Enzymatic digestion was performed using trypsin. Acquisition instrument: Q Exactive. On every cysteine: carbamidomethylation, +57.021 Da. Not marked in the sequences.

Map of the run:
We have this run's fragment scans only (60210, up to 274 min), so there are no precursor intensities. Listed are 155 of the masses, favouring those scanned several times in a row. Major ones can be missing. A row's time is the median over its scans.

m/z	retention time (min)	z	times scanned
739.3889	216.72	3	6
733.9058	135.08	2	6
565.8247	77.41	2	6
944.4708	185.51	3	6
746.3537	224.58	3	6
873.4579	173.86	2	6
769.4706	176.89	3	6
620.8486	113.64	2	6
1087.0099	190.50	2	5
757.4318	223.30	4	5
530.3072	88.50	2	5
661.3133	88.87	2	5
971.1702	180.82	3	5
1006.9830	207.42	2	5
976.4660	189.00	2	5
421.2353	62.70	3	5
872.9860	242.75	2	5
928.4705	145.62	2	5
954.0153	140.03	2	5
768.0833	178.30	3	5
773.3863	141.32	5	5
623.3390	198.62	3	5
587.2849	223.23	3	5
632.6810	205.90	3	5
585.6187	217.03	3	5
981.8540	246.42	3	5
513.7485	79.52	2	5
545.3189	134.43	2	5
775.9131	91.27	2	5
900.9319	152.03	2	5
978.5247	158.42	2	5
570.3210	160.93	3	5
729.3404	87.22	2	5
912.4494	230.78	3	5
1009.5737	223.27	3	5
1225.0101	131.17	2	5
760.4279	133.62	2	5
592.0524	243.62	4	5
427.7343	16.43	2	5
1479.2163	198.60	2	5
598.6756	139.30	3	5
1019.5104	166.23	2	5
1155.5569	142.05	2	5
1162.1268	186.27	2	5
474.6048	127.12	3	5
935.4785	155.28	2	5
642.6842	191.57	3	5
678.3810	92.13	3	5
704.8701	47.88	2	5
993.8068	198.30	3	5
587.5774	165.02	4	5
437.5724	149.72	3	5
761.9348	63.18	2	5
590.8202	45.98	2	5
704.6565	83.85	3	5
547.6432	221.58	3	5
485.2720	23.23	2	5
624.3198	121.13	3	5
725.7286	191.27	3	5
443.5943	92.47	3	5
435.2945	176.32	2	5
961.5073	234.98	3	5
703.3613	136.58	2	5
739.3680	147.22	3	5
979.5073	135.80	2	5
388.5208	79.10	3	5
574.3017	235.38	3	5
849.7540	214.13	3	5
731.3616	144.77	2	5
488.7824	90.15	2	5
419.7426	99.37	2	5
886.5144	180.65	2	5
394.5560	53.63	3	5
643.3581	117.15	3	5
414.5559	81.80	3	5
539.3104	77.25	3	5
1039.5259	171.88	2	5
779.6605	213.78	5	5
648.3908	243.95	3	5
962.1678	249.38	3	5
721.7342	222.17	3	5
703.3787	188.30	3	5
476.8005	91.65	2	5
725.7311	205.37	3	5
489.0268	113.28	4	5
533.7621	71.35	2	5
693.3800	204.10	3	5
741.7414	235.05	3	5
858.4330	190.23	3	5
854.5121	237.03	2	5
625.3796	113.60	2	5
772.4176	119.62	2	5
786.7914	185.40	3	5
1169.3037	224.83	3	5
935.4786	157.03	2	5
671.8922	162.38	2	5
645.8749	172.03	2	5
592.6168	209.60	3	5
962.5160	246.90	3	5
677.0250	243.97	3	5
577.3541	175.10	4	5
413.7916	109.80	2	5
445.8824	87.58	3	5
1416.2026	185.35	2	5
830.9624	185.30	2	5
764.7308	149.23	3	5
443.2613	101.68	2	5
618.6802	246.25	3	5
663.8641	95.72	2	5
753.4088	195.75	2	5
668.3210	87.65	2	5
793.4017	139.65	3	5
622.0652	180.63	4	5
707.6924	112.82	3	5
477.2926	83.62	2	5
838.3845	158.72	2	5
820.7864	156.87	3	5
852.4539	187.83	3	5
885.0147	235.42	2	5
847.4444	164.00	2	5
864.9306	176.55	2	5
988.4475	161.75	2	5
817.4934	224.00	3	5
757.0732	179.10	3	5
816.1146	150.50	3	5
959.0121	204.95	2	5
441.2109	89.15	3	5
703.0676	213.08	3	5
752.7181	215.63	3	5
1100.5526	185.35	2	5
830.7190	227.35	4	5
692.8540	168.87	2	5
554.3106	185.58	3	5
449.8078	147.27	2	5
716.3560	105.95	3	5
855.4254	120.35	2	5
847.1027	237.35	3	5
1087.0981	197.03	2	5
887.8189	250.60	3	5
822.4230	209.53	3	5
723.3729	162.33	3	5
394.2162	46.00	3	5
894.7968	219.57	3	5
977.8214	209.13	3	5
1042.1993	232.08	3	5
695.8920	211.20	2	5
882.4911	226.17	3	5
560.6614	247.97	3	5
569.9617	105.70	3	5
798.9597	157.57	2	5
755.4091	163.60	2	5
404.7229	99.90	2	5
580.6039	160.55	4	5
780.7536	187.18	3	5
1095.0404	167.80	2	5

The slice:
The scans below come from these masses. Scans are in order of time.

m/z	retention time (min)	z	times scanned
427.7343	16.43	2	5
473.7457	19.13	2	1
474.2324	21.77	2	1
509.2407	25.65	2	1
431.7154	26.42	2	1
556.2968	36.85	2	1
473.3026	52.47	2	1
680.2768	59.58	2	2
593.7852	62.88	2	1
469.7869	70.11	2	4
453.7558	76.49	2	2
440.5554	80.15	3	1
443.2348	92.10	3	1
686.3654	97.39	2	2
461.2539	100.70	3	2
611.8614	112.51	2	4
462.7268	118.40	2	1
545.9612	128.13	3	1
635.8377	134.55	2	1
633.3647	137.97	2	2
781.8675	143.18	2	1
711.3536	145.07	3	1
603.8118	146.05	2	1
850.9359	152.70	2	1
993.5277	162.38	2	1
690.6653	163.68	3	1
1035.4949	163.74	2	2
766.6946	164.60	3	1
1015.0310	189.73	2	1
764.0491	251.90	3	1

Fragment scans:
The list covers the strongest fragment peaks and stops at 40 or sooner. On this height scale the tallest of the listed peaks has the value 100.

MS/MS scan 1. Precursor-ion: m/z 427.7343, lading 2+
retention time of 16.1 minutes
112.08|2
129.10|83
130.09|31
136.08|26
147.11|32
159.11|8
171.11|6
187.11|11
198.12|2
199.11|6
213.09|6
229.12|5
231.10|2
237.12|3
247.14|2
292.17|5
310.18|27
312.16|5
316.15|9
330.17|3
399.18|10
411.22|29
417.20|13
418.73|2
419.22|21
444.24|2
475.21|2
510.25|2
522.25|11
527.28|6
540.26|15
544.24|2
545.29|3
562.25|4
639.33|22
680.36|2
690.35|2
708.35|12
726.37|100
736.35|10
ID: KSVETYK [99%]
Fragment assignments:
112.08|2 (unassigned)
129.10|83 (y1-H2O)
130.09|31 (y1-NH3)
136.08|26 (Imm-Y)
147.11|32 (y1)
159.11|8 (internal-SV-CO)
171.11|6 (unassigned)
187.11|11 (internal-SV)
198.12|2 (b2-H2O)
199.11|6 (b2-NH3)
213.09|6 (internal-ET-H2O)
229.12|5 (internal-VE)
231.10|2 (internal-ET)
237.12|3 (unassigned)
247.14|2 (unassigned)
292.17|5 (y2-H2O)
310.18|27 (y2)
312.16|5 (internal-VET-H2O)
316.15|9 (internal-SVE)
330.17|3 (internal-VET)
399.18|10 (unassigned)
411.22|29 (y3)
417.20|13 (internal-SVET)
418.73|2 (precursor-H2O++)
419.22|21 (precursor-NH3++)
444.24|2 (b4)
475.21|2 (unassigned)
510.25|2 (unassigned)
522.25|11 (y4-H2O)
527.28|6 (b5-H2O)
540.26|15 (y4)
544.24|2 (unassigned)
545.29|3 (b5)
562.25|4 (unassigned)
639.33|22 (y5)
680.36|2 (a6)
690.35|2 (b6-H2O)
708.35|12 (b6)
726.37|100 (y6)
736.35|10 (unassigned)

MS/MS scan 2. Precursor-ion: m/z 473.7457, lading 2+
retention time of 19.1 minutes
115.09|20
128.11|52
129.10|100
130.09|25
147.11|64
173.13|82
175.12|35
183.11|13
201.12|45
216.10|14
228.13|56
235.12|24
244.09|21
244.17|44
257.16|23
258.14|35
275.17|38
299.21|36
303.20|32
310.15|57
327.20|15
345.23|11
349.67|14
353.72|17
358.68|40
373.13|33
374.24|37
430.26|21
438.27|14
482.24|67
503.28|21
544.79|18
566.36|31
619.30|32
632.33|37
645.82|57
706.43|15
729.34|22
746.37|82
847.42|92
ID: VTNEEVQK [99%]
Fragment assignments:
115.09|20 (unassigned)
128.11|52 (unassigned)
129.10|100 (y1-H2O)
130.09|25 (y1-NH3)
147.11|64 (y1)
173.13|82 (a2)
175.12|35 (unassigned)
183.11|13 (b2-H2O)
201.12|45 (b2)
216.10|14 (unassigned)
228.13|56 (unassigned)
235.12|24 (unassigned)
244.09|21 (unassigned)
244.17|44 (unassigned)
257.16|23 (y2-H2O)
258.14|35 (y2-NH3)
275.17|38 (y2)
299.21|36 (unassigned)
303.20|32 (unassigned)
310.15|57 (unassigned)
327.20|15 (unassigned)
345.23|11 (unassigned)
349.67|14 (unassigned)
353.72|17 (unassigned)
358.68|40 (unassigned)
373.13|33 (internal-NEE)
374.24|37 (y3)
430.26|21 (unassigned)
438.27|14 (unassigned)
482.24|67 (unassigned)
503.28|21 (y4)
544.79|18 (unassigned)
566.36|31 (unassigned)
619.30|32 (unassigned)
632.33|37 (y5)
645.82|57 (unassigned)
706.43|15 (unassigned)
729.34|22 (y6-NH3)
746.37|82 (y6)
847.42|92 (y7)

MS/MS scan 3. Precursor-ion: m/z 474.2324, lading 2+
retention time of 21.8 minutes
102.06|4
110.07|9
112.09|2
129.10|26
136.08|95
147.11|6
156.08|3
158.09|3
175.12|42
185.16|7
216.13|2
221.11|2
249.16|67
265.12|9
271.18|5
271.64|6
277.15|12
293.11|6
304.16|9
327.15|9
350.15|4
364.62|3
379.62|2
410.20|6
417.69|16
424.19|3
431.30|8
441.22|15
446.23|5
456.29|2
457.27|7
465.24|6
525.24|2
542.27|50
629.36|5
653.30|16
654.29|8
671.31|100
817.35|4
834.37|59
ID: LYETHER [99%]
Fragment assignments:
102.06|4 (Imm-E)
110.07|9 (Imm-H)
112.09|2 (Imm-R-NH3)
129.10|26 (unassigned)
136.08|95 (Imm-Y)
147.11|6 (unassigned)
156.08|3 (unassigned)
158.09|3 (y1-NH3)
175.12|42 (y1)
185.16|7 (unassigned)
216.13|2 (unassigned)
221.11|2 (unassigned)
249.16|67 (a2)
265.12|9 (internal-YE-CO)
271.18|5 (unassigned)
271.64|6 (y4++)
277.15|12 (b2)
293.11|6 (internal-YE)
304.16|9 (y2)
327.15|9 (y5-H2O++)
350.15|4 (unassigned)
364.62|3 (unassigned)
379.62|2 (unassigned)
410.20|6 (unassigned)
417.69|16 (y6++)
424.19|3 (y3-NH3)
431.30|8 (unassigned)
441.22|15 (y3)
446.23|5 (unassigned)
456.29|2 (unassigned)
457.27|7 (unassigned)
465.24|6 (unassigned)
525.24|2 (y4-NH3)
542.27|50 (y4)
629.36|5 (unassigned)
653.30|16 (y5-H2O)
654.29|8 (y5-NH3)
671.31|100 (y5)
817.35|4 (y6-NH3)
834.37|59 (y6)

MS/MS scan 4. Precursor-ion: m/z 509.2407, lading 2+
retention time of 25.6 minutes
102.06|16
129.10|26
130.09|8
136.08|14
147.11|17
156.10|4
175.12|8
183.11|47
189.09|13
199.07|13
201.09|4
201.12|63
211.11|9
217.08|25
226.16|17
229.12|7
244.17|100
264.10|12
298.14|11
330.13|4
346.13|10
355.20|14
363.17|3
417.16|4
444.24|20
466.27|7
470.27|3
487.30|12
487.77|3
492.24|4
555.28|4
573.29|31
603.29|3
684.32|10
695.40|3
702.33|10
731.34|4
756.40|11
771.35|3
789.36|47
ID: no confident match

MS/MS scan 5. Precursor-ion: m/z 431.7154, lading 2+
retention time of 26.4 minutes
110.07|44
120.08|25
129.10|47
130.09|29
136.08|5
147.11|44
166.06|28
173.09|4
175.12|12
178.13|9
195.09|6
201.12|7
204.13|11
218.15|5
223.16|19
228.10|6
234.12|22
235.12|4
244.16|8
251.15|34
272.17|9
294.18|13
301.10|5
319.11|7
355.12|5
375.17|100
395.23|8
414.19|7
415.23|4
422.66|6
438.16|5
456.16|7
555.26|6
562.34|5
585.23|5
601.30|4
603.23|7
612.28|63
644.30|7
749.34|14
ID: LHGCTFK [99%]
Fragment assignments:
110.07|44 (Imm-H)
120.08|25 (Imm-F)
129.10|47 (y1-H2O)
130.09|29 (y1-NH3)
136.08|5 (unassigned)
147.11|44 (y1)
166.06|28 (unassigned)
173.09|4 (unassigned)
175.12|12 (unassigned)
178.13|9 (unassigned)
195.09|6 (internal-HG)
201.12|7 (unassigned)
204.13|11 (unassigned)
218.15|5 (unassigned)
223.16|19 (a2)
228.10|6 (unassigned)
234.12|22 (unassigned)
235.12|4 (unassigned)
244.16|8 (unassigned)
251.15|34 (b2)
272.17|9 (unassigned)
294.18|13 (y2)
301.10|5 (internal-GCT-H2O)
319.11|7 (internal-GCT)
355.12|5 (internal-HGC)
375.17|100 (y6++)
395.23|8 (y3)
414.19|7 (unassigned)
415.23|4 (unassigned)
422.66|6 (unassigned)
438.16|5 (unassigned)
456.16|7 (internal-HGCT)
555.26|6 (y4)
562.34|5 (unassigned)
585.23|5 (unassigned)
601.30|4 (unassigned)
603.23|7 (unassigned)
612.28|63 (y5)
644.30|7 (unassigned)
749.34|14 (y6)

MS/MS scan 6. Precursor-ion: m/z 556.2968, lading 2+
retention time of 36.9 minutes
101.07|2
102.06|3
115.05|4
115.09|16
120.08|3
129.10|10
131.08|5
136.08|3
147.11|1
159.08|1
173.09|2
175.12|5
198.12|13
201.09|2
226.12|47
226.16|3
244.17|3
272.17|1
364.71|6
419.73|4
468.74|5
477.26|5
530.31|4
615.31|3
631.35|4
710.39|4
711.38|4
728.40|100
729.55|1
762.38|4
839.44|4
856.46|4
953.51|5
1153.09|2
ID: SAPQPTGANIR [99%]
Fragment assignments:
101.07|2 (Imm-Q)
102.06|3 (unassigned)
115.05|4 (unassigned)
115.09|16 (unassigned)
120.08|3 (unassigned)
129.10|10 (unassigned)
131.08|5 (a2)
136.08|3 (unassigned)
147.11|1 (unassigned)
159.08|1 (b2)
173.09|2 (unassigned)
175.12|5 (y1)
198.12|13 (internal-PQ-CO)
201.09|2 (unassigned)
226.12|47 (internal-PQ)
226.16|3 (unassigned)
244.17|3 (unassigned)
272.17|1 (unassigned)
364.71|6 (y7++)
419.73|4 (y8-H2O++)
468.74|5 (y9-NH3++)
477.26|5 (y9++)
530.31|4 (y5)
615.31|3 (unassigned)
631.35|4 (y6)
710.39|4 (y7-H2O)
711.38|4 (y7-NH3)
728.40|100 (y7)
729.55|1 (unassigned)
762.38|4 (unassigned)
839.44|4 (y8-NH3)
856.46|4 (y8)
953.51|5 (y9)
1153.09|2 (unassigned)

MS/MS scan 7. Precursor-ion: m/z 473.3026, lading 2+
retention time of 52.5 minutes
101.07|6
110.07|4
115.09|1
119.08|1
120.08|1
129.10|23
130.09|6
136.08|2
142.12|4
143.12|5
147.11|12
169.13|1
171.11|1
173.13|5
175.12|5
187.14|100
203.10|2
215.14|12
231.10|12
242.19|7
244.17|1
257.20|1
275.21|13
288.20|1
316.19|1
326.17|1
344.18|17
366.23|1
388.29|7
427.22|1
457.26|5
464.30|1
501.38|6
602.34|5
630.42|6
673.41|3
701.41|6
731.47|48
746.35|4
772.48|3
ID: TITEILKK [99%]
Fragment assignments:
101.07|6 (unassigned)
110.07|4 (unassigned)
115.09|1 (unassigned)
119.08|1 (unassigned)
120.08|1 (unassigned)
129.10|23 (y1-H2O)
130.09|6 (y1-NH3)
136.08|2 (unassigned)
142.12|4 (unassigned)
143.12|5 (unassigned)
147.11|12 (y1)
169.13|1 (unassigned)
171.11|1 (unassigned)
173.13|5 (unassigned)
175.12|5 (unassigned)
187.14|100 (a2)
203.10|2 (internal-TE-CO)
215.14|12 (b2)
231.10|12 (internal-TE)
242.19|7 (internal-LK)
244.17|1 (unassigned)
257.20|1 (y2-H2O)
275.21|13 (y2)
288.20|1 (unassigned)
316.19|1 (b3)
326.17|1 (internal-ITE-H2O)
344.18|17 (internal-ITE)
366.23|1 (y6++)
388.29|7 (y3)
427.22|1 (b4-H2O)
457.26|5 (internal-ITEI)
464.30|1 (precursor-H2O++)
501.38|6 (y4)
602.34|5 (unassigned)
630.42|6 (y5)
673.41|3 (unassigned)
701.41|6 (unassigned)
731.47|48 (y6)
746.35|4 (unassigned)
772.48|3 (unassigned)

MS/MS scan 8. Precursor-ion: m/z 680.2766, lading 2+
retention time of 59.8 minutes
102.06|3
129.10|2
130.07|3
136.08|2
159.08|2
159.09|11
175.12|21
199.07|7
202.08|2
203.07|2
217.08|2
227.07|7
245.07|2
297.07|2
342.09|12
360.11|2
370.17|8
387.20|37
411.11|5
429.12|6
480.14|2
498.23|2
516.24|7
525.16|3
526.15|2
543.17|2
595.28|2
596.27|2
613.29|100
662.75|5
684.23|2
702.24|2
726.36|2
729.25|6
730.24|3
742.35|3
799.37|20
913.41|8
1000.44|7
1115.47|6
ID: EDDSNWPEPDR [99%]
Fragment assignments:
102.06|3 (a1)
129.10|2 (unassigned)
130.07|3 (unassigned)
136.08|2 (unassigned)
159.08|2 (unassigned)
159.09|11 (Imm-W)
175.12|21 (y1)
199.07|7 (unassigned)
202.08|2 (internal-SN)
203.07|2 (internal-DS)
217.08|2 (a2)
227.07|7 (b2-H2O)
245.07|2 (b2)
297.07|2 (unassigned)
342.09|12 (b3-H2O)
360.11|2 (b3)
370.17|8 (y3-NH3)
387.20|37 (y3)
411.11|5 (unassigned)
429.12|6 (b4-H2O)
480.14|2 (unassigned)
498.23|2 (y4-H2O)
516.24|7 (y4)
525.16|3 (unassigned)
526.15|2 (unassigned)
543.17|2 (b5-H2O)
595.28|2 (y5-H2O)
596.27|2 (y5-NH3)
613.29|100 (y5)
662.75|5 (unassigned)
684.23|2 (unassigned)
702.24|2 (unassigned)
726.36|2 (unassigned)
729.25|6 (b6-H2O)
730.24|3 (b6-NH3)
742.35|3 (unassigned)
799.37|20 (y6)
913.41|8 (y7)
1000.44|7 (y8)
1115.47|6 (y9)

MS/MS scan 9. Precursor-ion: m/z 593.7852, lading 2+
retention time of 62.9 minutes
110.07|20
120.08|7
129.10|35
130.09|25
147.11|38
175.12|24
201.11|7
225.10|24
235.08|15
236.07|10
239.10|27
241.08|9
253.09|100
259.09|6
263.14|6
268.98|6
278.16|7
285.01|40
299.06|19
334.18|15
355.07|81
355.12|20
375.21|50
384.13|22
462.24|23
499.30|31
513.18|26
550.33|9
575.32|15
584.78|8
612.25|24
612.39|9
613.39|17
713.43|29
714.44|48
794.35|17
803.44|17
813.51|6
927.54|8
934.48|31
ID: DHMEVISPMK [99%]
Fragment assignments:
110.07|20 (Imm-H)
120.08|7 (unassigned)
129.10|35 (y1-H2O)
130.09|25 (y1-NH3)
147.11|38 (y1)
175.12|24 (unassigned)
201.11|7 (unassigned)
225.10|24 (a2)
235.08|15 (b2-H2O)
236.07|10 (unassigned)
239.10|27 (unassigned)
241.08|9 (unassigned)
253.09|100 (b2)
259.09|6 (unassigned)
263.14|6 (unassigned)
268.98|6 (unassigned)
278.16|7 (y2)
285.01|40 (unassigned)
299.06|19 (unassigned)
334.18|15 (unassigned)
355.07|81 (unassigned)
355.12|20 (unassigned)
375.21|50 (y3)
384.13|22 (b3)
462.24|23 (y4)
499.30|31 (unassigned)
513.18|26 (b4)
550.33|9 (unassigned)
575.32|15 (y5)
584.78|8 (precursor-H2O++)
612.25|24 (b5)
612.39|9 (unassigned)
613.39|17 (unassigned)
713.43|29 (unassigned)
714.44|48 (unassigned)
794.35|17 (b7-H2O)
803.44|17 (y7)
813.51|6 (unassigned)
927.54|8 (unassigned)
934.48|31 (y8)

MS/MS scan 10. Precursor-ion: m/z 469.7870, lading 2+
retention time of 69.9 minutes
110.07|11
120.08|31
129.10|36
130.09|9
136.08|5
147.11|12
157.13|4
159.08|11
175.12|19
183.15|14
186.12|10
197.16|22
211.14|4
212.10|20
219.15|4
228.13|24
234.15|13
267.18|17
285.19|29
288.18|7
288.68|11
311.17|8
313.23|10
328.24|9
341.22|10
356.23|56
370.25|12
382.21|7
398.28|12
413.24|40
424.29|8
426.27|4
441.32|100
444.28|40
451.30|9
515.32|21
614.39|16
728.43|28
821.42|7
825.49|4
ID: LPNVAPLSK [99%]
Fragment assignments:
110.07|11 (unassigned)
120.08|31 (unassigned)
129.10|36 (y1-H2O)
130.09|9 (y1-NH3)
136.08|5 (unassigned)
147.11|12 (y1)
157.13|4 (unassigned)
159.08|11 (unassigned)
175.12|19 (unassigned)
183.15|14 (a2)
186.12|10 (unassigned)
197.16|22 (unassigned)
211.14|4 (b2)
212.10|20 (unassigned)
219.15|4 (unassigned)
228.13|24 (unassigned)
234.15|13 (y2)
267.18|17 (unassigned)
285.19|29 (unassigned)
288.18|7 (unassigned)
288.68|11 (unassigned)
311.17|8 (internal-PNV)
313.23|10 (unassigned)
328.24|9 (unassigned)
341.22|10 (unassigned)
356.23|56 (unassigned)
370.25|12 (unassigned)
382.21|7 (internal-PNVA)
398.28|12 (unassigned)
413.24|40 (y8++)
424.29|8 (unassigned)
426.27|4 (y4-H2O)
441.32|100 (unassigned)
444.28|40 (y4)
451.30|9 (unassigned)
515.32|21 (y5)
614.39|16 (y6)
728.43|28 (y7)
821.42|7 (unassigned)
825.49|4 (y8)

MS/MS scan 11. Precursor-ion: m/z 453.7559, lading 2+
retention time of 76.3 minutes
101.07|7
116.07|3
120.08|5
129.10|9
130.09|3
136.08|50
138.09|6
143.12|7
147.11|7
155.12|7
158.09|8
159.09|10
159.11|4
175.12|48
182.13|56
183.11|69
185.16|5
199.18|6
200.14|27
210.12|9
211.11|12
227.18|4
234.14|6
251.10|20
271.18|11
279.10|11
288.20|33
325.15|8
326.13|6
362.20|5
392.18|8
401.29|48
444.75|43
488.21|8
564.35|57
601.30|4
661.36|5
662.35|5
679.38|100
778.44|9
ID: QVDYLLR [99%]
Fragment assignments:
101.07|7 (a1)
116.07|3 (unassigned)
120.08|5 (unassigned)
129.10|9 (unassigned)
130.09|3 (unassigned)
136.08|50 (Imm-Y)
138.09|6 (unassigned)
143.12|7 (unassigned)
147.11|7 (unassigned)
155.12|7 (unassigned)
158.09|8 (y1-NH3)
159.09|10 (unassigned)
159.11|4 (unassigned)
175.12|48 (y1)
182.13|56 (unassigned)
183.11|69 (unassigned)
185.16|5 (unassigned)
199.18|6 (internal-LL-CO)
200.14|27 (a2)
210.12|9 (b2-H2O)
211.11|12 (b2-NH3)
227.18|4 (internal-LL)
234.14|6 (unassigned)
251.10|20 (internal-DY-CO)
271.18|11 (y2-NH3)
279.10|11 (internal-DY)
288.20|33 (y2)
325.15|8 (b3-H2O)
326.13|6 (b3-NH3)
362.20|5 (unassigned)
392.18|8 (internal-DYL)
401.29|48 (y3)
444.75|43 (precursor-H2O++)
488.21|8 (b4-H2O)
564.35|57 (y4)
601.30|4 (b5-H2O)
661.36|5 (y5-H2O)
662.35|5 (y5-NH3)
679.38|100 (y5)
778.44|9 (y6)

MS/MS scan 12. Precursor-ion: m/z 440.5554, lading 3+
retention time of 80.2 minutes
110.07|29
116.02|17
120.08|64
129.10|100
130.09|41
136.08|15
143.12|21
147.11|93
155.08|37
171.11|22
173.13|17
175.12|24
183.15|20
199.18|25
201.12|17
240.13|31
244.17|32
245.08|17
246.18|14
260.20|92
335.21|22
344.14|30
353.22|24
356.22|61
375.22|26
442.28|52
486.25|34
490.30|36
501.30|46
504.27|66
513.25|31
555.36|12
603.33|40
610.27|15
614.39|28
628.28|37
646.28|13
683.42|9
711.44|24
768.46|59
ID: no confident match

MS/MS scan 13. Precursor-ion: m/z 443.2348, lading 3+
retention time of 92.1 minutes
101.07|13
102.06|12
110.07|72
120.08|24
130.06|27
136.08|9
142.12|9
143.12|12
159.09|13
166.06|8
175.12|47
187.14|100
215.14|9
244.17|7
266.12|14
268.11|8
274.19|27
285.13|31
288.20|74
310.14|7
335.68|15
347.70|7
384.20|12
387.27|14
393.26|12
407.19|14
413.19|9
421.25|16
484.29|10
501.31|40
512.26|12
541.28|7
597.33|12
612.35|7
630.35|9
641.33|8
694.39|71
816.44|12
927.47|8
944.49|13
ID: not identified

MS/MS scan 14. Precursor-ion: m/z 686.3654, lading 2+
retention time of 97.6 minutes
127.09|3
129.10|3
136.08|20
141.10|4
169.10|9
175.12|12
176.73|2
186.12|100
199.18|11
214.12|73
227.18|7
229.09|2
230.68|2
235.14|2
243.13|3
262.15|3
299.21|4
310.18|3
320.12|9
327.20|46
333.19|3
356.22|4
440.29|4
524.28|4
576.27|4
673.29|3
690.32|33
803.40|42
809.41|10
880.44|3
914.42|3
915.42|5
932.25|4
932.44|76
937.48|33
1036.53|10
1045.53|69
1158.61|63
ID: NVLLEINNEASR [99%]
Fragment assignments:
127.09|3 (unassigned)
129.10|3 (unassigned)
136.08|20 (unassigned)
141.10|4 (unassigned)
169.10|9 (unassigned)
175.12|12 (y1)
176.73|2 (unassigned)
186.12|100 (a2)
199.18|11 (internal-LL-CO)
214.12|73 (b2)
227.18|7 (internal-LL)
229.09|2 (internal-NN)
230.68|2 (unassigned)
235.14|2 (unassigned)
243.13|3 (internal-LE)
262.15|3 (y2)
299.21|4 (a3)
310.18|3 (b3-NH3)
320.12|9 (unassigned)
327.20|46 (b3)
333.19|3 (y3)
356.22|4 (internal-LLE)
440.29|4 (b4)
524.28|4 (unassigned)
576.27|4 (y5)
673.29|3 (y6-NH3)
690.32|33 (y6)
803.40|42 (y7)
809.41|10 (unassigned)
880.44|3 (unassigned)
914.42|3 (unassigned)
915.42|5 (y8-NH3)
932.25|4 (unassigned)
932.44|76 (y8)
937.48|33 (unassigned)
1036.53|10 (unassigned)
1045.53|69 (y9)
1158.61|63 (y10)

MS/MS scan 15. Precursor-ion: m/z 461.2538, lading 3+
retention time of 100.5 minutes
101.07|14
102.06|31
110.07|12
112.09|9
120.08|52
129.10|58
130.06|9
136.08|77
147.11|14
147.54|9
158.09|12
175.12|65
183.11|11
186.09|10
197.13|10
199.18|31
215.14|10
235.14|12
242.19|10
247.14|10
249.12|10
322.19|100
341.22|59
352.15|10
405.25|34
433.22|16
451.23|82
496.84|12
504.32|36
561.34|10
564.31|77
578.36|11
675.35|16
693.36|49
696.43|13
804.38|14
ID: KLYVGQELEFR [99%]
Fragment assignments:
101.07|14 (Imm-Q)
102.06|31 (Imm-E)
110.07|12 (unassigned)
112.09|9 (Imm-R-NH3)
120.08|52 (Imm-F)
129.10|58 (unassigned)
130.06|9 (unassigned)
136.08|77 (Imm-Y)
147.11|14 (unassigned)
147.54|9 (unassigned)
158.09|12 (y1-NH3)
175.12|65 (y1)
183.11|11 (unassigned)
186.09|10 (unassigned)
197.13|10 (unassigned)
199.18|31 (unassigned)
215.14|10 (unassigned)
235.14|12 (unassigned)
242.19|10 (b2)
247.14|10 (unassigned)
249.12|10 (unassigned)
322.19|100 (y2)
341.22|59 (unassigned)
352.15|10 (unassigned)
405.25|34 (b3)
433.22|16 (y3-H2O)
451.23|82 (y3)
496.84|12 (unassigned)
504.32|36 (b4)
561.34|10 (b5)
564.31|77 (y4)
578.36|11 (unassigned)
675.35|16 (y5-H2O)
693.36|49 (y5)
696.43|13 (unassigned)
804.38|14 (unassigned)

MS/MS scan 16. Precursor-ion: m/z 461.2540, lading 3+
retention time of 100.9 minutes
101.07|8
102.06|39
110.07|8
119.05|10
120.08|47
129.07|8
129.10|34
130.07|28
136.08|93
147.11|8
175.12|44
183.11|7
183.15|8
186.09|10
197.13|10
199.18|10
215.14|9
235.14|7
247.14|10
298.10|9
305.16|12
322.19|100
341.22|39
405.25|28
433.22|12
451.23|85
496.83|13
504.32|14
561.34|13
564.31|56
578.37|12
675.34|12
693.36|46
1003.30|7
The same precursor as scan 15 and at about the same time. Shared peaks include scan 15's b3, b4, b5, y1, y2, y3, y4 and y5.
ID: KLYVGQELEFR [99%]
Fragment assignments:
101.07|8 (Imm-Q)
102.06|39 (Imm-E)
110.07|8 (unassigned)
119.05|10 (unassigned)
120.08|47 (Imm-F)
129.07|8 (unassigned)
129.10|34 (unassigned)
130.07|28 (unassigned)
136.08|93 (Imm-Y)
147.11|8 (unassigned)
175.12|44 (y1)
183.11|7 (unassigned)
183.15|8 (unassigned)
186.09|10 (internal-GQ)
197.13|10 (unassigned)
199.18|10 (unassigned)
215.14|9 (unassigned)
235.14|7 (unassigned)
247.14|10 (unassigned)
298.10|9 (unassigned)
305.16|12 (y2-NH3)
322.19|100 (y2)
341.22|39 (unassigned)
405.25|28 (b3)
433.22|12 (y3-H2O)
451.23|85 (y3)
496.83|13 (unassigned)
504.32|14 (b4)
561.34|13 (b5)
564.31|56 (y4)
578.37|12 (unassigned)
675.34|12 (y5-H2O)
693.36|46 (y5)
1003.30|7 (unassigned)

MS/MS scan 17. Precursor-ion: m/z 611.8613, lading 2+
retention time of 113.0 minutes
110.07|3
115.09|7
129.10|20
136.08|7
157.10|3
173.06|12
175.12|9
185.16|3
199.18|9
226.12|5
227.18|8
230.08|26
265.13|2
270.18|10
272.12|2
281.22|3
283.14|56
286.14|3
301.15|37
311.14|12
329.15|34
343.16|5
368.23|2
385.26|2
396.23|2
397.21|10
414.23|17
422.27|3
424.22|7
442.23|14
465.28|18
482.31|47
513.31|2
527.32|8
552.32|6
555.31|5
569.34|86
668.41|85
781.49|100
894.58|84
ID: GDGVILVSPPLR [99%]
Fragment assignments:
110.07|3 (unassigned)
115.09|7 (unassigned)
129.10|20 (internal-GV-CO)
136.08|7 (unassigned)
157.10|3 (internal-GV)
173.06|12 (b2)
175.12|9 (y1)
185.16|3 (unassigned)
199.18|9 (internal-IL-CO)
226.12|5 (unassigned)
227.18|8 (internal-IL)
230.08|26 (b3)
265.13|2 (unassigned)
270.18|10 (internal-GVI)
272.12|2 (internal-DGV)
281.22|3 (unassigned)
283.14|56 (unassigned)
286.14|3 (unassigned)
301.15|37 (a4)
311.14|12 (b4-H2O)
329.15|34 (b4)
343.16|5 (unassigned)
368.23|2 (y3-NH3)
385.26|2 (y3)
396.23|2 (unassigned)
397.21|10 (unassigned)
414.23|17 (a5)
422.27|3 (unassigned)
424.22|7 (b5-H2O)
442.23|14 (b5)
465.28|18 (y4-NH3)
482.31|47 (y4)
513.31|2 (unassigned)
527.32|8 (a6)
552.32|6 (y5-NH3)
555.31|5 (b6)
569.34|86 (y5)
668.41|85 (y6)
781.49|100 (y7)
894.58|84 (y8)

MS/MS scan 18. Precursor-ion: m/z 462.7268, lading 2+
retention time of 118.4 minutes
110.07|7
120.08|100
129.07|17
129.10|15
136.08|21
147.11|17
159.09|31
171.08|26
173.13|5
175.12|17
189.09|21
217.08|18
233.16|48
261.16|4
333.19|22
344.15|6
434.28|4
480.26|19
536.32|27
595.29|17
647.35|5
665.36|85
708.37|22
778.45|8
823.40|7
ID: TDLDFWK [99%]
Fragment assignments:
110.07|7 (unassigned)
120.08|100 (Imm-F)
129.07|17 (unassigned)
129.10|15 (y1-H2O)
136.08|21 (unassigned)
147.11|17 (y1)
159.09|31 (Imm-W)
171.08|26 (unassigned)
173.13|5 (unassigned)
175.12|17 (unassigned)
189.09|21 (a2)
217.08|18 (b2)
233.16|48 (unassigned)
261.16|4 (unassigned)
333.19|22 (y2)
344.15|6 (internal-DLD)
434.28|4 (unassigned)
480.26|19 (y3)
536.32|27 (unassigned)
595.29|17 (y4)
647.35|5 (unassigned)
665.36|85 (unassigned)
708.37|22 (y5)
778.45|8 (unassigned)
823.40|7 (y6)

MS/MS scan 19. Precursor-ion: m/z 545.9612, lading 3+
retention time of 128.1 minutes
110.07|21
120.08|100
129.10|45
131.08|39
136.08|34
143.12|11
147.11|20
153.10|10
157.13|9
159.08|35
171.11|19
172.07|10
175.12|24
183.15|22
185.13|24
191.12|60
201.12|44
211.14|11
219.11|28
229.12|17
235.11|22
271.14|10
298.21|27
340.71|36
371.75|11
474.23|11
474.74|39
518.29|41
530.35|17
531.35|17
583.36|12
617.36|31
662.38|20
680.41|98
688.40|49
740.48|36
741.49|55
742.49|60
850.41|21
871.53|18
ID: SAASYALGNIAVGNLSK [90%]
Fragment assignments:
110.07|21 (unassigned)
120.08|100 (unassigned)
129.10|45 (y1-H2O)
131.08|39 (a2)
136.08|34 (Imm-Y)
143.12|11 (unassigned)
147.11|20 (y1)
153.10|10 (unassigned)
157.13|9 (unassigned)
159.08|35 (b2)
171.11|19 (unassigned)
172.07|10 (unassigned)
175.12|24 (unassigned)
183.15|22 (unassigned)
185.13|24 (unassigned)
191.12|60 (unassigned)
201.12|44 (unassigned)
211.14|11 (unassigned)
219.11|28 (unassigned)
229.12|17 (unassigned)
235.11|22 (unassigned)
271.14|10 (internal-VGN)
298.21|27 (unassigned)
340.71|36 (unassigned)
371.75|11 (unassigned)
474.23|11 (unassigned)
474.74|39 (unassigned)
518.29|41 (y5)
530.35|17 (unassigned)
531.35|17 (unassigned)
583.36|12 (unassigned)
617.36|31 (y6)
662.38|20 (unassigned)
680.41|98 (unassigned)
688.40|49 (y7)
740.48|36 (unassigned)
741.49|55 (unassigned)
742.49|60 (unassigned)
850.41|21 (unassigned)
871.53|18 (unassigned)

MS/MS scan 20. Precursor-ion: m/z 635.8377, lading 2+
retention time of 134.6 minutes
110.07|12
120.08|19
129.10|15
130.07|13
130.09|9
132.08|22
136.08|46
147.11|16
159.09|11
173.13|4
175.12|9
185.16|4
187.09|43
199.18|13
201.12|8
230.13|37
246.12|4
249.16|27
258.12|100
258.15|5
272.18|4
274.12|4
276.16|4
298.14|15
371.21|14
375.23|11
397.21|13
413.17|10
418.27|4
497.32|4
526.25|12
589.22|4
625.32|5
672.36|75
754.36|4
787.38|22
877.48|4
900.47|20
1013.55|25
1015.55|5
ID: AWLIDPAEVEK [99%]
Fragment assignments:
110.07|12 (unassigned)
120.08|19 (unassigned)
129.10|15 (y1-H2O)
130.07|13 (unassigned)
130.09|9 (y1-NH3)
132.08|22 (unassigned)
136.08|46 (unassigned)
147.11|16 (y1)
159.09|11 (Imm-W)
173.13|4 (unassigned)
175.12|9 (unassigned)
185.16|4 (unassigned)
187.09|43 (unassigned)
199.18|13 (unassigned)
201.12|8 (unassigned)
230.13|37 (a2)
246.12|4 (unassigned)
249.16|27 (unassigned)
258.12|100 (b2)
258.15|5 (unassigned)
272.18|4 (unassigned)
274.12|4 (unassigned)
276.16|4 (y2)
298.14|15 (internal-PAE)
371.21|14 (b3)
375.23|11 (y3)
397.21|13 (internal-IDPA)
413.17|10 (internal-DPAE)
418.27|4 (unassigned)
497.32|4 (unassigned)
526.25|12 (internal-PAEVE)
589.22|4 (unassigned)
625.32|5 (unassigned)
672.36|75 (y6)
754.36|4 (unassigned)
787.38|22 (y7)
877.48|4 (unassigned)
900.47|20 (y8)
1013.55|25 (y9)
1015.55|5 (unassigned)

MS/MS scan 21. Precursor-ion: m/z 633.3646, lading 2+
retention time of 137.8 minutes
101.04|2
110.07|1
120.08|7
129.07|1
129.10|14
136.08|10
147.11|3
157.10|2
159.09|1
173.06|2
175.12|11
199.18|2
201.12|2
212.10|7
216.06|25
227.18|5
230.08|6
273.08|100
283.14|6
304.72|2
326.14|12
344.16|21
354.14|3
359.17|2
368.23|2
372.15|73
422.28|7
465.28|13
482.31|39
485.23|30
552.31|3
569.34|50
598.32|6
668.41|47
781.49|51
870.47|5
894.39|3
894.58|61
Compared with scan 17, this peptide measures about 43.01 Da heavier. Shared peaks include that scan's y1, y4, y5, y6, y7 and y8. Moved by the same mass: that scan's b2 to 216.06, b3 to 273.08, b4 to 372.15, b5 to 485.23, b6 to 598.32.
ID: (+43.01)-GDGVILVSPPLR [85%]; or something else [15%]
Fragment assignments:
101.04|2 (b1)
110.07|1 (unassigned)
120.08|7 (unassigned)
129.07|1 (unassigned)
129.10|14 (internal-GV-CO)
136.08|10 (unassigned)
147.11|3 (unassigned)
157.10|2 (internal-GV)
159.09|1 (unassigned)
173.06|2 (internal-DG)
175.12|11 (y1)
199.18|2 (internal-IL-CO)
201.12|2 (unassigned)
212.10|7 (unassigned)
216.06|25 (b2)
227.18|5 (internal-IL)
230.08|6 (unassigned)
273.08|100 (b3)
283.14|6 (unassigned)
304.72|2 (unassigned)
326.14|12 (unassigned)
344.16|21 (a4)
354.14|3 (b4-H2O)
359.17|2 (unassigned)
368.23|2 (y3-NH3)
372.15|73 (b4)
422.28|7 (unassigned)
465.28|13 (y4-NH3)
482.31|39 (y4)
485.23|30 (b5)
552.31|3 (y5-NH3)
569.34|50 (y5)
598.32|6 (b6)
668.41|47 (y6)
781.49|51 (y7)
870.47|5 (unassigned)
894.39|3 (unassigned)
894.58|61 (y8)

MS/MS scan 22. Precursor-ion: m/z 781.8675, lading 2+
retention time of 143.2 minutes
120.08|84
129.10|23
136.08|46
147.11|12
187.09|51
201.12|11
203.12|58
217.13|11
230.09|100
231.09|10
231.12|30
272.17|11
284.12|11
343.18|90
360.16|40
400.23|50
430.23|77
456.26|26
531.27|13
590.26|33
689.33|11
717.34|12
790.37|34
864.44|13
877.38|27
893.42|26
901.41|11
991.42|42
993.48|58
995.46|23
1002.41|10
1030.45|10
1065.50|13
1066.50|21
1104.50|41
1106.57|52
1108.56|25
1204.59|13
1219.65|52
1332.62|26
ID: MVEVLNCWMPQR [99%]
Fragment assignments:
120.08|84 (unassigned)
129.10|23 (unassigned)
136.08|46 (unassigned)
147.11|12 (unassigned)
187.09|51 (unassigned)
201.12|11 (unassigned)
203.12|58 (a2)
217.13|11 (unassigned)
230.09|100 (unassigned)
231.09|10 (unassigned)
231.12|30 (b2)
272.17|11 (unassigned)
284.12|11 (unassigned)
343.18|90 (unassigned)
360.16|40 (b3)
400.23|50 (y3)
430.23|77 (unassigned)
456.26|26 (unassigned)
531.27|13 (y4)
590.26|33 (unassigned)
689.33|11 (unassigned)
717.34|12 (y5)
790.37|34 (unassigned)
864.44|13 (unassigned)
877.38|27 (y6)
893.42|26 (unassigned)
901.41|11 (unassigned)
991.42|42 (y7)
993.48|58 (unassigned)
995.46|23 (unassigned)
1002.41|10 (unassigned)
1030.45|10 (unassigned)
1065.50|13 (unassigned)
1066.50|21 (unassigned)
1104.50|41 (y8)
1106.57|52 (unassigned)
1108.56|25 (unassigned)
1204.59|13 (unassigned)
1219.65|52 (unassigned)
1332.62|26 (y10)

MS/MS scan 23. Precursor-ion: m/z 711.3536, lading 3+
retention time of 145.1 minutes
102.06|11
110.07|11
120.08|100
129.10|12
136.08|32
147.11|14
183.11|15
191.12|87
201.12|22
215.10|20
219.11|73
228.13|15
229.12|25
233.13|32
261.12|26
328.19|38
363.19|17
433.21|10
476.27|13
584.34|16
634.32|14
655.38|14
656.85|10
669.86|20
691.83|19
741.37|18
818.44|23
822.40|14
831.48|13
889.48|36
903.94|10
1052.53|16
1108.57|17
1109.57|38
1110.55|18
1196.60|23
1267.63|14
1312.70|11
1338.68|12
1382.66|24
ID: IN(+0.98)PYMSSPCHIELILSEK [85%]; or INPYMSSPCHIELILSEK with an M+1 precursor [5%]
Deamidation and a 13C precursor both add about 1 Da.
Fragment assignments, assuming the first:
102.06|11 (Imm-E)
110.07|11 (Imm-H)
120.08|100 (unassigned)
129.10|12 (y1-H2O)
136.08|32 (Imm-Y)
147.11|14 (y1)
183.11|15 (unassigned)
191.12|87 (unassigned)
201.12|22 (a2)
215.10|20 (unassigned)
219.11|73 (unassigned)
228.13|15 (unassigned)
229.12|25 (b2)
233.13|32 (unassigned)
261.12|26 (unassigned)
328.19|38 (unassigned)
363.19|17 (y3)
433.21|10 (unassigned)
476.27|13 (y4)
584.34|16 (unassigned)
634.32|14 (unassigned)
655.38|14 (unassigned)
656.85|10 (unassigned)
669.86|20 (y11++)
691.83|19 (unassigned)
741.37|18 (unassigned)
818.44|23 (unassigned)
822.40|14 (y14++)
831.48|13 (y7)
889.48|36 (unassigned)
903.94|10 (y15++)
1052.53|16 (unassigned)
1108.57|17 (unassigned)
1109.57|38 (unassigned)
1110.55|18 (unassigned)
1196.60|23 (unassigned)
1267.63|14 (unassigned)
1312.70|11 (unassigned)
1338.68|12 (unassigned)
1382.66|24 (unassigned)

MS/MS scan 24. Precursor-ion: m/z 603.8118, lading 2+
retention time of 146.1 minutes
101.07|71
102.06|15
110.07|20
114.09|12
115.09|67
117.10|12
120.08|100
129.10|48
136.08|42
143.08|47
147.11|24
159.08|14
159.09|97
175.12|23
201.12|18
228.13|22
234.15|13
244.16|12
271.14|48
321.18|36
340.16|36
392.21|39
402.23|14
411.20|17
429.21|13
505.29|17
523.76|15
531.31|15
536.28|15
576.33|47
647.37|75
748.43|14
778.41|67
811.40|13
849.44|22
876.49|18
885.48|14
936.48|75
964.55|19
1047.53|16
ID: (+43.01)-VQSAMAALASSK [90%]
Fragment assignments:
101.07|71 (Imm-Q)
102.06|15 (unassigned)
110.07|20 (unassigned)
114.09|12 (unassigned)
115.09|67 (a1)
117.10|12 (unassigned)
120.08|100 (unassigned)
129.10|48 (y1-H2O)
136.08|42 (unassigned)
143.08|47 (b1)
147.11|24 (y1)
159.08|14 (internal-SA)
159.09|97 (unassigned)
175.12|23 (unassigned)
201.12|18 (unassigned)
228.13|22 (unassigned)
234.15|13 (y2)
244.16|12 (unassigned)
271.14|48 (b2)
321.18|36 (y3)
340.16|36 (b3-H2O)
392.21|39 (y4)
402.23|14 (unassigned)
411.20|17 (b4-H2O)
429.21|13 (b4)
505.29|17 (y5)
523.76|15 (y11-H2O++)
531.31|15 (unassigned)
536.28|15 (unassigned)
576.33|47 (y6)
647.37|75 (y7)
748.43|14 (unassigned)
778.41|67 (y8)
811.40|13 (unassigned)
849.44|22 (y9)
876.49|18 (unassigned)
885.48|14 (unassigned)
936.48|75 (y10)
964.55|19 (unassigned)
1047.53|16 (unassigned)

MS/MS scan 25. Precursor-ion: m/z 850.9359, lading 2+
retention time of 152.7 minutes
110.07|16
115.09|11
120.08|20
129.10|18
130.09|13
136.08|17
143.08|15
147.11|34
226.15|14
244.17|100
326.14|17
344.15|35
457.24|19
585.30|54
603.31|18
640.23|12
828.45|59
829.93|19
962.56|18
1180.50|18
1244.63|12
ID: (+43.01)-VSNIMGIDPKPFDPK [90%]
Fragment assignments:
110.07|16 (unassigned)
115.09|11 (a1)
120.08|20 (Imm-F)
129.10|18 (y1-H2O)
130.09|13 (y1-NH3)
136.08|17 (unassigned)
143.08|15 (b1)
147.11|34 (y1)
226.15|14 (y2-H2O)
244.17|100 (y2)
326.14|17 (b3-H2O)
344.15|35 (b3)
457.24|19 (b4)
585.30|54 (y5-H2O)
603.31|18 (y5)
640.23|12 (unassigned)
828.45|59 (y7)
829.93|19 (unassigned)
962.56|18 (unassigned)
1180.50|18 (unassigned)
1244.63|12 (y11)

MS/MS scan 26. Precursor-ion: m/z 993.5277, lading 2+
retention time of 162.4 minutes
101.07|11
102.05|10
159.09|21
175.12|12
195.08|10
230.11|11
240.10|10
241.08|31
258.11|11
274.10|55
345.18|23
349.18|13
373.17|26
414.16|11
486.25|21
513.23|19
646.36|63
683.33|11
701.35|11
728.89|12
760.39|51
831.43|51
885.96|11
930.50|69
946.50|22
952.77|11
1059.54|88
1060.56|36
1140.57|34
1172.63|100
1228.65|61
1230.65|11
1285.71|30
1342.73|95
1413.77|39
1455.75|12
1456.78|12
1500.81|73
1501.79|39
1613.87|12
ID: SADVLSAGLLEVANPSLSSR [99%]
Fragment assignments:
101.07|11 (unassigned)
102.05|10 (Imm-E)
159.09|21 (unassigned)
175.12|12 (y1)
195.08|10 (unassigned)
230.11|11 (unassigned)
240.10|10 (unassigned)
241.08|31 (unassigned)
258.11|11 (unassigned)
274.10|55 (b3)
345.18|23 (a4)
349.18|13 (y3)
373.17|26 (b4)
414.16|11 (unassigned)
486.25|21 (b5)
513.23|19 (unassigned)
646.36|63 (y6)
683.33|11 (b8-H2O)
701.35|11 (b8)
728.89|12 (unassigned)
760.39|51 (y7)
831.43|51 (y8)
885.96|11 (unassigned)
930.50|69 (y9)
946.50|22 (unassigned)
952.77|11 (unassigned)
1059.54|88 (y10)
1060.56|36 (unassigned)
1140.57|34 (unassigned)
1172.63|100 (y11)
1228.65|61 (unassigned)
1230.65|11 (unassigned)
1285.71|30 (y12)
1342.73|95 (y13)
1413.77|39 (y14)
1455.75|12 (unassigned)
1456.78|12 (unassigned)
1500.81|73 (y15)
1501.79|39 (unassigned)
1613.87|12 (y16)

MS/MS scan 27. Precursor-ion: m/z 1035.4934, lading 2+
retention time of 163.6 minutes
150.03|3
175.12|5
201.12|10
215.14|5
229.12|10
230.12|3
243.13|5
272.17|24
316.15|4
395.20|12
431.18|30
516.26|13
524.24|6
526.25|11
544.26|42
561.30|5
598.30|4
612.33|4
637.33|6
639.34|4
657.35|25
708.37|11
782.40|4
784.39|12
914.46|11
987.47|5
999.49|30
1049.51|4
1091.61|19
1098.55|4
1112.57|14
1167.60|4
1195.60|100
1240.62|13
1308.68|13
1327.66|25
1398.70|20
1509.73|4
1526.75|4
ID: LEEGDQASQISQFLEGYR [99%]
Fragment assignments:
150.03|3 (unassigned)
175.12|5 (y1)
201.12|10 (unassigned)
215.14|5 (a2)
229.12|10 (unassigned)
230.12|3 (unassigned)
243.13|5 (b2)
272.17|24 (unassigned)
316.15|4 (unassigned)
395.20|12 (y3)
431.18|30 (unassigned)
516.26|13 (unassigned)
524.24|6 (y4)
526.25|11 (unassigned)
544.26|42 (unassigned)
561.30|5 (unassigned)
598.30|4 (unassigned)
612.33|4 (unassigned)
637.33|6 (y5)
639.34|4 (unassigned)
657.35|25 (unassigned)
708.37|11 (unassigned)
782.40|4 (unassigned)
784.39|12 (y6)
914.46|11 (unassigned)
987.47|5 (unassigned)
999.49|30 (y8)
1049.51|4 (unassigned)
1091.61|19 (unassigned)
1098.55|4 (unassigned)
1112.57|14 (y9)
1167.60|4 (unassigned)
1195.60|100 (unassigned)
1240.62|13 (y10)
1308.68|13 (unassigned)
1327.66|25 (y11)
1398.70|20 (y12)
1509.73|4 (y13-NH3)
1526.75|4 (y13)

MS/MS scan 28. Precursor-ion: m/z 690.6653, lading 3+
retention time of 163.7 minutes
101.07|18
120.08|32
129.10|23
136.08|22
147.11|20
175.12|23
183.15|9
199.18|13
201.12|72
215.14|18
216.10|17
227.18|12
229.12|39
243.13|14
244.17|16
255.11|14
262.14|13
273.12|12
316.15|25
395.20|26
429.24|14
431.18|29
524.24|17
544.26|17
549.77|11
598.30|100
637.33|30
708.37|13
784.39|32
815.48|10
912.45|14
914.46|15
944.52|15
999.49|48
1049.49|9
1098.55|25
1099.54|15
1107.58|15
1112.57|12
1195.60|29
The same neutral mass as scan 27, at another charge and at about the same time. Recurring here: scan 27's b2, y1, y3, y4, y5, y6, y8 and y9.
ID: LEEGDQASQISQFLEGYR [99%]
Fragment assignments:
101.07|18 (Imm-Q)
120.08|32 (Imm-F)
129.10|23 (unassigned)
136.08|22 (Imm-Y)
147.11|20 (unassigned)
175.12|23 (y1)
183.15|9 (unassigned)
199.18|13 (unassigned)
201.12|72 (unassigned)
215.14|18 (a2)
216.10|17 (unassigned)
227.18|12 (unassigned)
229.12|39 (unassigned)
243.13|14 (b2)
244.17|16 (unassigned)
255.11|14 (unassigned)
262.14|13 (unassigned)
273.12|12 (unassigned)
316.15|25 (unassigned)
395.20|26 (y3)
429.24|14 (unassigned)
431.18|29 (unassigned)
524.24|17 (y4)
544.26|17 (unassigned)
549.77|11 (unassigned)
598.30|100 (unassigned)
637.33|30 (y5)
708.37|13 (unassigned)
784.39|32 (y6)
815.48|10 (unassigned)
912.45|14 (y7)
914.46|15 (unassigned)
944.52|15 (unassigned)
999.49|48 (y8)
1049.49|9 (unassigned)
1098.55|25 (unassigned)
1099.54|15 (unassigned)
1107.58|15 (unassigned)
1112.57|12 (y9)
1195.60|29 (unassigned)

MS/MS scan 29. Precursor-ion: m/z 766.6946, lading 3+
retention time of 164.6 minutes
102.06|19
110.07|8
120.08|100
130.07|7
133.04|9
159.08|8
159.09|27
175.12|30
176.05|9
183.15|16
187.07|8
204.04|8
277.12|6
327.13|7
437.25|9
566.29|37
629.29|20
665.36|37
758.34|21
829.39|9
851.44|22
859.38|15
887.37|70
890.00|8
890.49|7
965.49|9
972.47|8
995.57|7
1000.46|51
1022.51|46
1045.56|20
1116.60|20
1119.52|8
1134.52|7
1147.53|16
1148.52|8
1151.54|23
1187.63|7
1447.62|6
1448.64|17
ID: LRDDD(+14.02)EELFEGNWVEYVR [25%]; or LRD(+14.02)DDEELFEGNWVEYVR [25%]; or LRDD(+14.02)DEELFEGNWVEYVR [25%]; or LR(+14.02)DDDEELFEGNWVEYVR [15%]
The doubt is over which residue is modified.
Fragment assignments, assuming the first:
102.06|19 (Imm-E)
110.07|8 (unassigned)
120.08|100 (Imm-F)
130.07|7 (unassigned)
133.04|9 (unassigned)
159.08|8 (internal-EG-CO)
159.09|27 (Imm-W)
175.12|30 (y1)
176.05|9 (unassigned)
183.15|16 (unassigned)
187.07|8 (internal-EG)
204.04|8 (unassigned)
277.12|6 (internal-FE)
327.13|7 (unassigned)
437.25|9 (y3)
566.29|37 (y4)
629.29|20 (b5)
665.36|37 (y5)
758.34|21 (b6)
829.39|9 (unassigned)
851.44|22 (y6)
859.38|15 (a7)
887.37|70 (b7)
890.00|8 (unassigned)
890.49|7 (unassigned)
965.49|9 (y7)
972.47|8 (a8)
995.57|7 (unassigned)
1000.46|51 (b8)
1022.51|46 (y8)
1045.56|20 (unassigned)
1116.60|20 (unassigned)
1119.52|8 (unassigned)
1134.52|7 (y9-NH3)
1147.53|16 (b9)
1148.52|8 (unassigned)
1151.54|23 (y9)
1187.63|7 (unassigned)
1447.62|6 (b12)
1448.64|17 (unassigned)

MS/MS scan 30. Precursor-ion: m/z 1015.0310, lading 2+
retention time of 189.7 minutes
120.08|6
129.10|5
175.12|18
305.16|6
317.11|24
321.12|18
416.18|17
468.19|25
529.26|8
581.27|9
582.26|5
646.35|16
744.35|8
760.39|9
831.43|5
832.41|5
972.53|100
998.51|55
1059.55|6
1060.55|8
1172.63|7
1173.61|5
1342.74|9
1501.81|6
Compared with scan 26, this peptide measures about 43.01 Da heavier. Recurring here: scan 26's y1, y6, y7, y8, y10, y11 and y13. Moved by the same mass: scan 26's b3 to 317.11, b4 to 416.18, b5 to 529.26, b8 to 744.35.
ID: (+43.01)-SADVLSAGLLEVANPSLSSR [85%]; or something else [15%]
Fragment assignments:
120.08|6 (unassigned)
129.10|5 (unassigned)
175.12|18 (y1)
305.16|6 (unassigned)
317.11|24 (b3)
321.12|18 (unassigned)
416.18|17 (b4)
468.19|25 (unassigned)
529.26|8 (b5)
581.27|9 (unassigned)
582.26|5 (unassigned)
646.35|16 (y6)
744.35|8 (b8)
760.39|9 (y7)
831.43|5 (y8)
832.41|5 (unassigned)
972.53|100 (unassigned)
998.51|55 (unassigned)
1059.55|6 (y10)
1060.55|8 (y10 isotope)
1172.63|7 (y11)
1173.61|5 (unassigned)
1342.74|9 (y13)
1501.81|6 (unassigned)

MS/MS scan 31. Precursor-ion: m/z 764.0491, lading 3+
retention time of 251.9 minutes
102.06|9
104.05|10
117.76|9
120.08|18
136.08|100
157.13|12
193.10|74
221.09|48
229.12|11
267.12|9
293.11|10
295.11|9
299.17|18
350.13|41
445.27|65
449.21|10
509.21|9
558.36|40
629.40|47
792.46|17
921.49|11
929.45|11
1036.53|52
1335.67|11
ID: GYEVLYMVDAIDEYAIGQLK [99%]
Fragment assignments:
102.06|9 (Imm-E)
104.05|10 (Imm-M)
117.76|9 (unassigned)
120.08|18 (unassigned)
136.08|100 (Imm-Y)
157.13|12 (unassigned)
193.10|74 (a2)
221.09|48 (b2)
229.12|11 (internal-EV)
267.12|9 (internal-YM-CO)
293.11|10 (internal-YE)
295.11|9 (internal-YM)
299.17|18 (internal-IGQ)
350.13|41 (b3)
445.27|65 (y4)
449.21|10 (b4)
509.21|9 (internal-YMVD)
558.36|40 (y5)
629.40|47 (y6)
792.46|17 (y7)
921.49|11 (y8)
929.45|11 (unassigned)
1036.53|52 (y9)
1335.67|11 (y12)

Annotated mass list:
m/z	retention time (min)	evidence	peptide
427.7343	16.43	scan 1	KSVETYK
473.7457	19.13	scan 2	VTNEEVQK
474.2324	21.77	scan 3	LYETHER
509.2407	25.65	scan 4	not assigned
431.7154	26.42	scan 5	LHGCTFK
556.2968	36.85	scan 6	SAPQPTGANIR
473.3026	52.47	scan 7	TITEILKK
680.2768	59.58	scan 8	EDDSNWPEPDR
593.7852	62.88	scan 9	DHMEVISPMK
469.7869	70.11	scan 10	LPNVAPLSK
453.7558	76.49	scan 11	QVDYLLR
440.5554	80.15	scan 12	not assigned
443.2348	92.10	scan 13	not assigned
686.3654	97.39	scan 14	NVLLEINNEASR
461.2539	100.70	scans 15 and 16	KLYVGQELEFR
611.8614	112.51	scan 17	GDGVILVSPPLR
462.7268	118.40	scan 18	TDLDFWK
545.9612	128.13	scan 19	SAASYALGNIAVGNLSK
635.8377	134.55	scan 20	AWLIDPAEVEK
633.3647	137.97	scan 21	(+43.01)-GDGVILVSPPLR
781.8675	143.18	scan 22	MVEVLNCWMPQR
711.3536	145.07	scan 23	IN(+0.98)PYMSSPCHIELILSEK
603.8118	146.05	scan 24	(+43.01)-VQSAMAALASSK
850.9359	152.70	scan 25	(+43.01)-VSNIMGIDPKPFDPK
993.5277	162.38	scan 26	SADVLSAGLLEVANPSLSSR
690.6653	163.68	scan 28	LEEGDQASQISQFLEGYR
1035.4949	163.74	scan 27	LEEGDQASQISQFLEGYR
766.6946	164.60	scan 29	LRDDD(+14.02)EELFEGNWVEYVR (site uncertain)
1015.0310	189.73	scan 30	(+43.01)-SADVLSAGLLEVANPSLSSR
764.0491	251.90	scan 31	GYEVLYMVDAIDEYAIGQLK